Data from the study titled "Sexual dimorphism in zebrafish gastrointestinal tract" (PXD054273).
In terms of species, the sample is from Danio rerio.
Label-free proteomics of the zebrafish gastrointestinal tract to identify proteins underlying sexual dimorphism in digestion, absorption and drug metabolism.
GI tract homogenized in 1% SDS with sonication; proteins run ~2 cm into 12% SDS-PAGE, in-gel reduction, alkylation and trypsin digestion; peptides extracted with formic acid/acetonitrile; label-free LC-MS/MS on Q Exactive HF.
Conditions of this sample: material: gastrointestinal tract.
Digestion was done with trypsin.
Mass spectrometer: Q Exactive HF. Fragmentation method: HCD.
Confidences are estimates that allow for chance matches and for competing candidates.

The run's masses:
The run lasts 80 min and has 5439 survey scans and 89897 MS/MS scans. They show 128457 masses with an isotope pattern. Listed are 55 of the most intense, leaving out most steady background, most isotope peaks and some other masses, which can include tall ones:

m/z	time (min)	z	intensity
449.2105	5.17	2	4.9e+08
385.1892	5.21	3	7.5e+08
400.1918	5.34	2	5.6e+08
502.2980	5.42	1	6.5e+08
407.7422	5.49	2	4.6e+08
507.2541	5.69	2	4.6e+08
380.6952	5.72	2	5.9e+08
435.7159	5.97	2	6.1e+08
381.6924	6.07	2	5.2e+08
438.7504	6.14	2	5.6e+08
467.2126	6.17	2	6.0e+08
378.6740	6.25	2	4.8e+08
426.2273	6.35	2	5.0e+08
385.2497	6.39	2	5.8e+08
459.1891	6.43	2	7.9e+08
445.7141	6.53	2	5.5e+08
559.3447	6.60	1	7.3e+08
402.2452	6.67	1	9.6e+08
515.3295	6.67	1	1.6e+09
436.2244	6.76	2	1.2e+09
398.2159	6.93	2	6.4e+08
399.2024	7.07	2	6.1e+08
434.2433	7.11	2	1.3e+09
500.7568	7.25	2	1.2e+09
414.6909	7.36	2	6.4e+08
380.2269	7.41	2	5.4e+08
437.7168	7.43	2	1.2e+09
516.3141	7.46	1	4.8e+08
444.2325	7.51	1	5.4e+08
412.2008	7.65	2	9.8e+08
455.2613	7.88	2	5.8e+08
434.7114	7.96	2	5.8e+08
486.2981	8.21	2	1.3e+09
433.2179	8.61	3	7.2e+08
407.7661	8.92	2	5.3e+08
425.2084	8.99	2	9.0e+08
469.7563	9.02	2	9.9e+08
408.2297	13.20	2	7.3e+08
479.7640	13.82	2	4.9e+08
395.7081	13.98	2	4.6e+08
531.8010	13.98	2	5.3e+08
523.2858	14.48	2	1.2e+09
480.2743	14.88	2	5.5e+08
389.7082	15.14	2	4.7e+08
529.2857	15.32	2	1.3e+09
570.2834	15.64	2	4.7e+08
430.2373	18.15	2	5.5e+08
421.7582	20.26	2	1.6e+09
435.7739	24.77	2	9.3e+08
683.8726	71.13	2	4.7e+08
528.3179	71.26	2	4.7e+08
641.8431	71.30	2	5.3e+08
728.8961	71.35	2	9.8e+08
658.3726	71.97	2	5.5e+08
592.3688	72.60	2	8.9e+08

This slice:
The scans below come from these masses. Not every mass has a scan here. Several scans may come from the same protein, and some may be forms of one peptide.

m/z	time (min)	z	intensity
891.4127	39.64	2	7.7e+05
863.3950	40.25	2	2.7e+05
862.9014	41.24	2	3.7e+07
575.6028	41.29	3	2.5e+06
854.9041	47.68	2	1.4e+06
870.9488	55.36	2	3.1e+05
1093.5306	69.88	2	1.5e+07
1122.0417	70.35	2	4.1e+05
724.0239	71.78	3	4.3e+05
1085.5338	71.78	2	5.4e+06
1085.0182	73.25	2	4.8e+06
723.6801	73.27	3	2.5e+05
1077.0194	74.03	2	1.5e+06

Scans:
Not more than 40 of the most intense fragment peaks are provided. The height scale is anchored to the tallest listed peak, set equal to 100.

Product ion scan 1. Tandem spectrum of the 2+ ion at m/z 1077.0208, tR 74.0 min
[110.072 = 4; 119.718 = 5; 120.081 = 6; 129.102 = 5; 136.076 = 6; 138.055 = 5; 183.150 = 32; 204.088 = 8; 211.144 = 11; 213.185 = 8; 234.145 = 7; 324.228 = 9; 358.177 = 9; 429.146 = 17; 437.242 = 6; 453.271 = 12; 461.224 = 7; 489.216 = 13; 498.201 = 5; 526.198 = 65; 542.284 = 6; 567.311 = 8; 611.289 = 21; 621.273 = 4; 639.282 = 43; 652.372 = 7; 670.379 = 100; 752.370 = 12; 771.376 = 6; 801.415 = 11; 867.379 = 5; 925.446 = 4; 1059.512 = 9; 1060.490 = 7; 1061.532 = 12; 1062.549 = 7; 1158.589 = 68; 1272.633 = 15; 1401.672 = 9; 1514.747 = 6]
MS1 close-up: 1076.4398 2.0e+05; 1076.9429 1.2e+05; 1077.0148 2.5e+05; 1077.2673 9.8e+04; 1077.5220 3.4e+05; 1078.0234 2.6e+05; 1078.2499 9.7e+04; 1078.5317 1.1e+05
Marked peaks: 234.15 [y2+], 670.38 [y6+], 801.42 [y7+], 1061.53 [y9+], 1158.59 [y10+], 1272.63 [y11+], 1401.67 [y12+], 1514.75 [y13+], 429.15 [b4+], 526.20 [b5+], 639.28 [b6+], 752.37 [b7+], 129.10 [y1-H2O+], 652.37 [y6-H2O+], 621.27 [b6-H2O+], 498.20 [a5+], 611.29 [a6+], 183.15 [int PL-CO], 211.14 [int PL], 324.23 [int PLL], 358.18 [int PPY], 437.24 [int PPLE], 453.27 [int PLLE], 489.22 [int PPYM], 567.31 [int PLLEN], 136.08 [immonium Y]
Candidate peptides:
* C(+39.99)LGDPLLENPPYMPPLESK - 0.70
Source protein: Sucrase-isomaltase, intestinal (si, A0AC58HWA7), if the peptide is right

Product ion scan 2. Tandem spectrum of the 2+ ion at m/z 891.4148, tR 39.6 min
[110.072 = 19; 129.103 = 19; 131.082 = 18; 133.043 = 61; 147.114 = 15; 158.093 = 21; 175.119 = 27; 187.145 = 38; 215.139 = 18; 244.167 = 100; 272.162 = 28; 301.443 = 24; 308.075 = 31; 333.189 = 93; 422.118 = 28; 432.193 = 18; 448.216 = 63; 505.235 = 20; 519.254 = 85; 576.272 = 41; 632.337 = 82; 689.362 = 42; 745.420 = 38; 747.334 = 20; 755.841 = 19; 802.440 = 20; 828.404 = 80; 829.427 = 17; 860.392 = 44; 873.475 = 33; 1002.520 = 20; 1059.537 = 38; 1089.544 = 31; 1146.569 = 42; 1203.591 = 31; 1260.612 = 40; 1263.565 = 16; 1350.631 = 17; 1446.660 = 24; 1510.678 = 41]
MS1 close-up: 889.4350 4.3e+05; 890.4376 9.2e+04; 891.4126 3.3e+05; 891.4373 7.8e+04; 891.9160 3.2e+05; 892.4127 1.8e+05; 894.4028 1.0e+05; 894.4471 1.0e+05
Marked peaks: 175.12 [y1+], 333.19 [y3+], 448.22 [y4+], 519.25 [y5+], 632.34 [y6+], 745.42 [y7+], 873.48 [y8+], 1002.52 [y9+], 1089.54 [y10+], 1203.59 [y11+], 1350.63 [y12+], 1510.68 [y13+], 755.84 [y13++], 272.16 [b2+], 432.19 [b3+], 1263.57 [b10+], 158.09 [y1-NH3+], 1446.66 [y13-CH4SO+], 747.33 [y13-NH3++], 131.08 [a1+], 244.17 [a2+], 308.08 [int C(+57.02)M(+15.99)], 422.12 [int C(+57.02)M(+15.99)N], 133.04 [immonium C(cam)]
Candidate peptides:
* (+57.02)-TLC(+57.02)M(+15.99)NSEQILADGTR - 0.45
Source protein: Sucrase-isomaltase, intestinal (si, A0AC58HWA7), if the peptide is right

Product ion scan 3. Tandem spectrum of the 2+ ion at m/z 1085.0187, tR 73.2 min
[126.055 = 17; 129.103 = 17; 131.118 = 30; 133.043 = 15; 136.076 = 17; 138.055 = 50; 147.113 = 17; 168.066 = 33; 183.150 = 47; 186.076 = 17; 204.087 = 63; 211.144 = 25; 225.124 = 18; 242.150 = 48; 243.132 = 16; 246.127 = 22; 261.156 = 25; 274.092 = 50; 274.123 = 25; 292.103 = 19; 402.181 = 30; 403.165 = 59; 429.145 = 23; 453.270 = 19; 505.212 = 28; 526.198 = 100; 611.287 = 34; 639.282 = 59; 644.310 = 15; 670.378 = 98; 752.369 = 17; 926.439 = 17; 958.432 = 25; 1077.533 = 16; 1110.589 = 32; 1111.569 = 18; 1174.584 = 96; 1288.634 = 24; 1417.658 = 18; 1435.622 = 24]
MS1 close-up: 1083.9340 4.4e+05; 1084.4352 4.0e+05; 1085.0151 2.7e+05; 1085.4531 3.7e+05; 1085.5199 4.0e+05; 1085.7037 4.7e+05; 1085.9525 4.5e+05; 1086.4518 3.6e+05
Marked peaks: 147.11 [y1+], 670.38 [y6+], 1077.53 [y9+], 1174.58 [y10+], 1288.63 [y11+], 1417.66 [y12+], 429.15 [b4+], 526.20 [b5+], 639.28 [b6+], 752.37 [b7+], 129.10 [y1-H2O+], 1110.59 [y10-CH4SO+], 611.29 [a6+], 453.27 [int PLLE], 505.21 [int PPYM(+15.99)], 136.08 [immonium Y]
Candidate peptides:
* C(+39.99)LGDPLLENPPYM(+15.99)PPLESK - 0.50
Source protein: Sucrase-isomaltase, intestinal (si, A0AC58HWA7), if the peptide is right

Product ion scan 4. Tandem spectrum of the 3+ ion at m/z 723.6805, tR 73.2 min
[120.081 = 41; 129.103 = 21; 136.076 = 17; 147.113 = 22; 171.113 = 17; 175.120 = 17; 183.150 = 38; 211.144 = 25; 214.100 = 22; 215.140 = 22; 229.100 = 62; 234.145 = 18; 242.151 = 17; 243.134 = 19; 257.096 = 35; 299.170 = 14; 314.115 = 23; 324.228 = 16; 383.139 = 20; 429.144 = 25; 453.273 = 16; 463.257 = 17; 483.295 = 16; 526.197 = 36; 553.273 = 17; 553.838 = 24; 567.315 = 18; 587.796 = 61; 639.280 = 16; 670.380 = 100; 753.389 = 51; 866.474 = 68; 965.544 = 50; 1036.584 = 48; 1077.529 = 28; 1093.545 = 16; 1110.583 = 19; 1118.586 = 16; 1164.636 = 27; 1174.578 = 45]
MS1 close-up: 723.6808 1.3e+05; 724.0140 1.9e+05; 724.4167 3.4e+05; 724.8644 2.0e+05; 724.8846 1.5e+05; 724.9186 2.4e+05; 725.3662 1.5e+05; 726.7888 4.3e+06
Marked peaks: 147.11 [y1+], 234.15 [y2+], 670.38 [y6+], 1077.53 [y9+], 1174.58 [y10+], 587.80 [y10++], 257.10 [b2+], 314.12 [b3+], 429.14 [b4+], 526.20 [b5+], 639.28 [b6+], 129.10 [y1-H2O+], 1110.58 [y10-CH4SO+], 229.10 [a2+], 171.11 [int LG], 183.15 [int PL-CO], 211.14 [int PL], 215.14 [int LE-CO], 243.13 [int LE], 324.23 [int PLL], 453.27 [int PLLE], 567.32 [int PLLEN], 136.08 [immonium Y]
Candidate peptides:
* C(+39.99)LGDPLLENPPYM(+15.99)PPLESK - 0.70
Source protein: Sucrase-isomaltase, intestinal (si, A0AC58HWA7), if the peptide is right

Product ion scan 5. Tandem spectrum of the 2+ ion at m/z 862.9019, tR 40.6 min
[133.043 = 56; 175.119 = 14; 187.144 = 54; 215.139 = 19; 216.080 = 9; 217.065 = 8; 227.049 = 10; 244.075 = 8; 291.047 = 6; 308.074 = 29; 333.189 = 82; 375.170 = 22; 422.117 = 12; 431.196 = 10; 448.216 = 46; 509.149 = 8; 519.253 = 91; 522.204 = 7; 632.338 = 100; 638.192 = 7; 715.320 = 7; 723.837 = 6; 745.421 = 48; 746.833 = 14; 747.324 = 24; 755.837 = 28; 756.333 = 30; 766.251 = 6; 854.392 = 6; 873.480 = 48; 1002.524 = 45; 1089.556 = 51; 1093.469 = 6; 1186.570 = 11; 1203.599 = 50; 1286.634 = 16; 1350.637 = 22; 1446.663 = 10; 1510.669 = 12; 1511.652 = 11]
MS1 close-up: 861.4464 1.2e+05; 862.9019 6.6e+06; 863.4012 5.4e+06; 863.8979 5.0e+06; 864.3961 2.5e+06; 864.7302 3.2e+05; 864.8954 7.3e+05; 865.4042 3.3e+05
Marked peaks: 175.12 [y1+], 333.19 [y3+], 448.22 [y4+], 519.25 [y5+], 632.34 [y6+], 745.42 [y7+], 873.48 [y8+], 1002.52 [y9+], 1089.56 [y10+], 1203.60 [y11+], 1350.64 [y12+], 1510.67 [y13+], 755.84 [y13++], 215.14 [b2+], 375.17 [b3+], 522.20 [b4+], 1093.47 [b9+], 1186.57 [y11-NH3+], 1286.63 [y12-CH4SO+], 1446.66 [y13-CH4SO+], 723.84 [y13-CH4SO++], 746.83 [y13-H2O++], 747.32 [y13-NH3++], 187.14 [a2+], 854.39 [p-NH3++], 308.07 [int C(+57.02)M(+15.99)], 422.12 [int C(+57.02)M(+15.99)N], 509.15 [int C(+57.02)M(+15.99)NS], 133.04 [immonium C(cam)], 756.33 [y13++ isotope]
Candidate peptides:
* TLC(+57.02)M(+15.99)NSEQILADGTR - 0.99
Source protein: Sucrase-isomaltase, intestinal (si, A0AC58HWA7)

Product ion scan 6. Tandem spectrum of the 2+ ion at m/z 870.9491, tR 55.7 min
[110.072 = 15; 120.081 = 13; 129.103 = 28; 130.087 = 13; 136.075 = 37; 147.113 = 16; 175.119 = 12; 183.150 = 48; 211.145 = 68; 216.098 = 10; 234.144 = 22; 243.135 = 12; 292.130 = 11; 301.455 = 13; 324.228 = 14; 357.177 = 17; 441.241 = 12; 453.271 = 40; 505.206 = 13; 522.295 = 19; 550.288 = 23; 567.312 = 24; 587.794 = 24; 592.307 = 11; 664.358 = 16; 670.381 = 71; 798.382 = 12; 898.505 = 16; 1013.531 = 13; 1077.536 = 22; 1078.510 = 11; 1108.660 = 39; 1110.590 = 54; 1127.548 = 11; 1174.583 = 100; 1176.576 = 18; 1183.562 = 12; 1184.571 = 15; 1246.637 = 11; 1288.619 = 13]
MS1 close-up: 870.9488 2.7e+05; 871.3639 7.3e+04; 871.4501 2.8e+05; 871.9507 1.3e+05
Marked peaks: 147.11 [y1+], 234.14 [y2+], 670.38 [y6+], 1077.54 [y9+], 1174.58 [y10+], 587.79 [y10++], 1288.62 [y11+], 211.15 [b2+], 324.23 [b3+], 453.27 [b4+], 567.31 [b5+], 664.36 [b6+], 129.10 [y1-H2O+], 130.09 [y1-NH3+], 1013.53 [y9-CH4SO+], 1110.59 [y10-CH4SO+], 550.29 [b5-NH3+], 183.15 [a2+], 243.14 [int LE], 357.18 [int LEN], 136.08 [immonium Y]
Candidate peptides:
* PLLENPPYM(+15.99)PPLESK - 0.95
* PLLENPP(+15.99)YMPPLESK - 0.05
The peaks do not settle the modification site.
Source protein: Sucrase-isomaltase, intestinal (si, A0AC58HWA7)

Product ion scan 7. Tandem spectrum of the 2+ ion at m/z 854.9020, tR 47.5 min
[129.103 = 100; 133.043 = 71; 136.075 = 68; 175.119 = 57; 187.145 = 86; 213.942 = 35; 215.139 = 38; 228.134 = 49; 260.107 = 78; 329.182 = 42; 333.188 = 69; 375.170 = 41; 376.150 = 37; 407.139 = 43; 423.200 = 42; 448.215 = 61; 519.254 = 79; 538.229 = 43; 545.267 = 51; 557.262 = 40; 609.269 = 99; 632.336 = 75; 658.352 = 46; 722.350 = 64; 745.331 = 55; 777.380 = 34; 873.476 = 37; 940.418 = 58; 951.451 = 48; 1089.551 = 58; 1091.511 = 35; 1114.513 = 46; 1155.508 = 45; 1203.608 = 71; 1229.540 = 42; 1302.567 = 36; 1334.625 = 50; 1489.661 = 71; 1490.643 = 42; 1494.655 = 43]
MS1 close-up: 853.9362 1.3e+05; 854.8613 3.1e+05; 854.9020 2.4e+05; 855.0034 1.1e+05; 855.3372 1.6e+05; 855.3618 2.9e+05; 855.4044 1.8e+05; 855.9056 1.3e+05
Relative to scan 5, this peptide measures about 16.00 Da lighter. The peaks in common include scan 5's b3+, y1+, y3+, y4+, y5+, y6+, y8+ and y10+. Moved by the same mass: scan 5's y12+ to 1334.63, y13+ to 1494.66.
Marked peaks: 175.12 [y1+], 333.19 [y3+], 448.22 [y4+], 519.25 [y5+], 632.34 [y6+], 873.48 [y8+], 1089.55 [y10+], 1334.63 [y12+], 1494.66 [y13+], 215.14 [b2+], 375.17 [b3+], 187.15 [a2+], 133.04 [immonium C(cam)]
Candidate peptides:
* TLC(+57.02)MNSEQILADGTR - 0.99
Source protein: Sucrase-isomaltase, intestinal (si, A0AC58HWA7)

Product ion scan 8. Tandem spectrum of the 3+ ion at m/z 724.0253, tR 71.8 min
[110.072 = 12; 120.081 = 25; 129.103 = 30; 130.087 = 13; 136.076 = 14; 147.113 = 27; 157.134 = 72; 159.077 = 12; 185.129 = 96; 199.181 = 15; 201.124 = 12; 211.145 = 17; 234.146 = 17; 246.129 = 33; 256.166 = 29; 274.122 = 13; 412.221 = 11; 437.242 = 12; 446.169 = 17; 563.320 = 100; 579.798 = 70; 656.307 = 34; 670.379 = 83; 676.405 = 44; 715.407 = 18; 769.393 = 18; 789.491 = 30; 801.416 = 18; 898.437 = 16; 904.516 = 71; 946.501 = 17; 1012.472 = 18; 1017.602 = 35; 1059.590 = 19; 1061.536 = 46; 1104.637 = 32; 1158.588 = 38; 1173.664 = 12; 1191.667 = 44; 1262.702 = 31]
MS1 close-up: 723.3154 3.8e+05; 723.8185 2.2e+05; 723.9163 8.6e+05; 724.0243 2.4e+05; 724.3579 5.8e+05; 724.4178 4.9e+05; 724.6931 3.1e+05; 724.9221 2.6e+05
Relative to scan 6, the neutral mass is about 429.17 Da heavier. Shared peaks include scan 6's y1+, y2+ and y6+.
Marked peaks: 147.11 [y1+], 234.15 [y2+], 670.38 [y6+], 801.42 [y7+], 1061.54 [y9+], 1158.59 [y10+], 579.80 [y10++], 274.12 [b2+], 446.17 [b4+], 656.31 [b6+], 769.39 [b7+], 898.44 [b8+], 1012.47 [b9+], 129.10 [y1-H2O+], 130.09 [y1-NH3+], 246.13 [a2+], 437.24 [int PPLE], 136.08 [immonium Y]
Candidate peptides:
* C(+57.02)LGDPLLENPPYMPPLESK - 0.99
Source protein: Sucrase-isomaltase, intestinal (si, A0AC58HWA7)

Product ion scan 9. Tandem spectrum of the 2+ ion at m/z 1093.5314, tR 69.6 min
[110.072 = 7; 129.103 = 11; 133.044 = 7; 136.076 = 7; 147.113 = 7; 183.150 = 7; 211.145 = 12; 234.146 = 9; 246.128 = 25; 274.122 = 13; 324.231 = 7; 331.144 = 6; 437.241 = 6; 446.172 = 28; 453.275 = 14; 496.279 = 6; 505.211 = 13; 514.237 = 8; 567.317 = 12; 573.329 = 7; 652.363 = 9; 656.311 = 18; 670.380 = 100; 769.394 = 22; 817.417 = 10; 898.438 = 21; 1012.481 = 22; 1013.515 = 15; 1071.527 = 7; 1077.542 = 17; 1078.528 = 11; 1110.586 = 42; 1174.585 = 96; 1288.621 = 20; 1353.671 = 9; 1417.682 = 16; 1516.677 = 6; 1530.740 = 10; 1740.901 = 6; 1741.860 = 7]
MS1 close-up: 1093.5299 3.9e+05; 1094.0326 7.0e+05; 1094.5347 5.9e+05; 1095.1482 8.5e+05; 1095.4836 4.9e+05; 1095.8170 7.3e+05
Compared with scan 8, the neutral mass is about 15.99 Da heavier. Shared peaks include that scan's b4+, b6+, b7+, b8+, b9+, y1+, y2+ and y6+. Moved by the same mass: scan 8's y7+ to 817.42, y9+ to 1077.54, y10+ to 1174.59.
Marked peaks: 147.11 [y1+], 234.15 [y2+], 573.33 [y5+], 670.38 [y6+], 817.42 [y7+], 1077.54 [y9+], 1174.59 [y10+], 1288.62 [y11+], 1417.68 [y12+], 1530.74 [y13+], 1740.90 [y15+], 1013.52 [y18++], 274.12 [b2+], 331.14 [b3+], 446.17 [b4+], 656.31 [b6+], 769.39 [b7+], 898.44 [b8+], 1012.48 [b9+], 1516.68 [b13+], 129.10 [y1-H2O+], 652.36 [y6-H2O+], 1110.59 [y10-CH4SO+], 1353.67 [y12-CH4SO+], 133.04 [a1+], 246.13 [a2+], 183.15 [int PL-CO], 211.15 [int PL], 324.23 [int PLL], 437.24 [int PPLE], 453.28 [int PLLE], 505.21 [int PPYM(+15.99)], 567.32 [int PLLEN], 136.08 [immonium Y]
Candidate peptides:
* C(+57.02)LGDPLLENPPYM(+15.99)PPLESK - 0.99
Source protein: Sucrase-isomaltase, intestinal (si, A0AC58HWA7)

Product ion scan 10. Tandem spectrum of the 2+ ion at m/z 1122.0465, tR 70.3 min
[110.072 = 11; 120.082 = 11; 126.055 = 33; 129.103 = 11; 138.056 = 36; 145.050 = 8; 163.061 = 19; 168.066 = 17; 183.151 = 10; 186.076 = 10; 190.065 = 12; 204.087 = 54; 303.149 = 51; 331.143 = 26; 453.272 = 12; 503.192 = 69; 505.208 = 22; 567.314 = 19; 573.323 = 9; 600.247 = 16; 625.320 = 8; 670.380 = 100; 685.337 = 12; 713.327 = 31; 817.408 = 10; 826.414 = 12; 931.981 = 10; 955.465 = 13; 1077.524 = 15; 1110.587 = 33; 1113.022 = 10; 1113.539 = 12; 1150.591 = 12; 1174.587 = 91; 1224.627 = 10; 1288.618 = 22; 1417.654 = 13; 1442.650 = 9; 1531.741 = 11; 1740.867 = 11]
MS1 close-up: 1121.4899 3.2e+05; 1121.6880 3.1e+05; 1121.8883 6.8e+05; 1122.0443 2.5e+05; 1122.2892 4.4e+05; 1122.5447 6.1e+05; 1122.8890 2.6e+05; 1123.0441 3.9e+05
Marked peaks: 573.32 [y5+], 670.38 [y6+], 817.41 [y7+], 1077.52 [y9+], 1174.59 [y10+], 1288.62 [y11+], 1417.65 [y12+], 1740.87 [y15+], 331.14 [b2+], 503.19 [b4+], 600.25 [b5+], 713.33 [b6+], 826.41 [b7+], 955.47 [b8+], 129.10 [y1-H2O+], 1110.59 [y10-CH4SO+], 1224.63 [y11-CH4SO+], 190.07 [a1+], 303.15 [a2+], 685.34 [a6+], 1113.02 [p-H2O++], 1113.54 [p-NH3++], 453.27 [int PLLE], 505.21 [int PPYM(+15.99)], 567.31 [int PLLEN]
Candidate peptides:
* (+57.02)-C(+57.02)LGDPLLENPPYM(+15.99)PPLESK - 0.20
* C(+57.02)LGD(+57.02)PLLENPPYM(+15.99)PPLESK - 0.15
The peaks do not settle the modification site.
Source protein: Sucrase-isomaltase, intestinal (si, A0AC58HWA7), if the peptide is right

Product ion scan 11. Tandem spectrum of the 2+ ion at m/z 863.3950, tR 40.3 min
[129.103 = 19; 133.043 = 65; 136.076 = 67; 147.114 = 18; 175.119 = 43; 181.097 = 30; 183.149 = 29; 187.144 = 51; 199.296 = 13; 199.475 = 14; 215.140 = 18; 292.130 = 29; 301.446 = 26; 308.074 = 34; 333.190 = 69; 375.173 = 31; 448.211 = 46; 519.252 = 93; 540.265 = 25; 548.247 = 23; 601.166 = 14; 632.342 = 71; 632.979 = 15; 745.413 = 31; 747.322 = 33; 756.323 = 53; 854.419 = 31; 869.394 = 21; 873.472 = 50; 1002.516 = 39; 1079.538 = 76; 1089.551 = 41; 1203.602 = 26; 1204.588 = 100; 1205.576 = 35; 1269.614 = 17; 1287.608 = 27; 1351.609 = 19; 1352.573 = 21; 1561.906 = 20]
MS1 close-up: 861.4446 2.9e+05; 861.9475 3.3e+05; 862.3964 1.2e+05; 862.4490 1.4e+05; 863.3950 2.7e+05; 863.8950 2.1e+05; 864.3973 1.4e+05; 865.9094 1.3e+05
Against scan 5, this peptide measures about 0.99 Da heavier. Recurring here: scan 5's y3+, y4+, y5+, y6+, y7+, y8+, y9+ and y10+. Moved by the same mass, divided by the ion's charge: that scan's y11+ to 1204.59, y12+ to 1351.61, y13++ to 756.32.
Marked peaks: 175.12 [y1+], 333.19 [y3+], 448.21 [y4+], 519.25 [y5+], 632.34 [y6+], 745.41 [y7+], 873.47 [y8+], 1002.52 [y9+], 1089.55 [y10+], 1204.59 [y11+], 1351.61 [y12+], 756.32 [y13++], 215.14 [b2+], 375.17 [b3+], 1287.61 [y12-CH4SO+], 747.32 [y13-H2O++], 187.14 [a2+], 308.07 [int C(+57.02)M(+15.99)], 133.04 [immonium C(cam)]
Candidate peptides:
* TLC(+57.02)M(+15.99)N(+0.98)SEQILADGTR - 0.99
Source protein: Sucrase-isomaltase, intestinal (si, A0AC58HWA7)

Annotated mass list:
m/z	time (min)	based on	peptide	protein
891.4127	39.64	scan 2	(+57.02)-TLC(+57.02)M(+15.99)NSEQILADGTR (only a guess)	Sucrase-isomaltase, intestinal (A0AC58HWA7), if the peptide is right
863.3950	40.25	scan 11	TLC(+57.02)M(+15.99)N(+0.98)SEQILADGTR	Sucrase-isomaltase, intestinal (A0AC58HWA7)
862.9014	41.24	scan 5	TLC(+57.02)M(+15.99)NSEQILADGTR	Sucrase-isomaltase, intestinal (A0AC58HWA7)
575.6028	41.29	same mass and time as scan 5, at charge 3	TLC(+57.02)M(+15.99)NSEQILADGTR	Sucrase-isomaltase, intestinal (A0AC58HWA7)
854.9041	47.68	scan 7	TLC(+57.02)MNSEQILADGTR	Sucrase-isomaltase, intestinal (A0AC58HWA7)
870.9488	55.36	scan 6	PLLENPPYM(+15.99)PPLESK (site uncertain)	Sucrase-isomaltase, intestinal (A0AC58HWA7)
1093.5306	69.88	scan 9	C(+57.02)LGDPLLENPPYM(+15.99)PPLESK	Sucrase-isomaltase, intestinal (A0AC58HWA7)
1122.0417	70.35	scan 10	(+57.02)-C(+57.02)LGDPLLENPPYM(+15.99)PPLESK (only a guess)	Sucrase-isomaltase, intestinal (A0AC58HWA7), if the peptide is right
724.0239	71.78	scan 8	C(+57.02)LGDPLLENPPYMPPLESK	Sucrase-isomaltase, intestinal (A0AC58HWA7)
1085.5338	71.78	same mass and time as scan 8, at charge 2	C(+57.02)LGDPLLENPPYMPPLESK	Sucrase-isomaltase, intestinal (A0AC58HWA7)
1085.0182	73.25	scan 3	C(+39.99)LGDPLLENPPYM(+15.99)PPLESK (uncertain)	Sucrase-isomaltase, intestinal (A0AC58HWA7), if the peptide is right
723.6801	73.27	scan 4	C(+39.99)LGDPLLENPPYM(+15.99)PPLESK (uncertain)	Sucrase-isomaltase, intestinal (A0AC58HWA7), if the peptide is right
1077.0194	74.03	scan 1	C(+39.99)LGDPLLENPPYMPPLESK (uncertain)	Sucrase-isomaltase, intestinal (A0AC58HWA7), if the peptide is right

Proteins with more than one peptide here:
- Scans 5, 6, 7, 8, 9 and 11: 3 peptides of Sucrase-isomaltase, intestinal (si, A0AC58HWA7). These scans cover residues 1392-1410 and 1418-1432 of its 1809 residues. Scans 1, 2, 3, 4 and 10 may belong here too.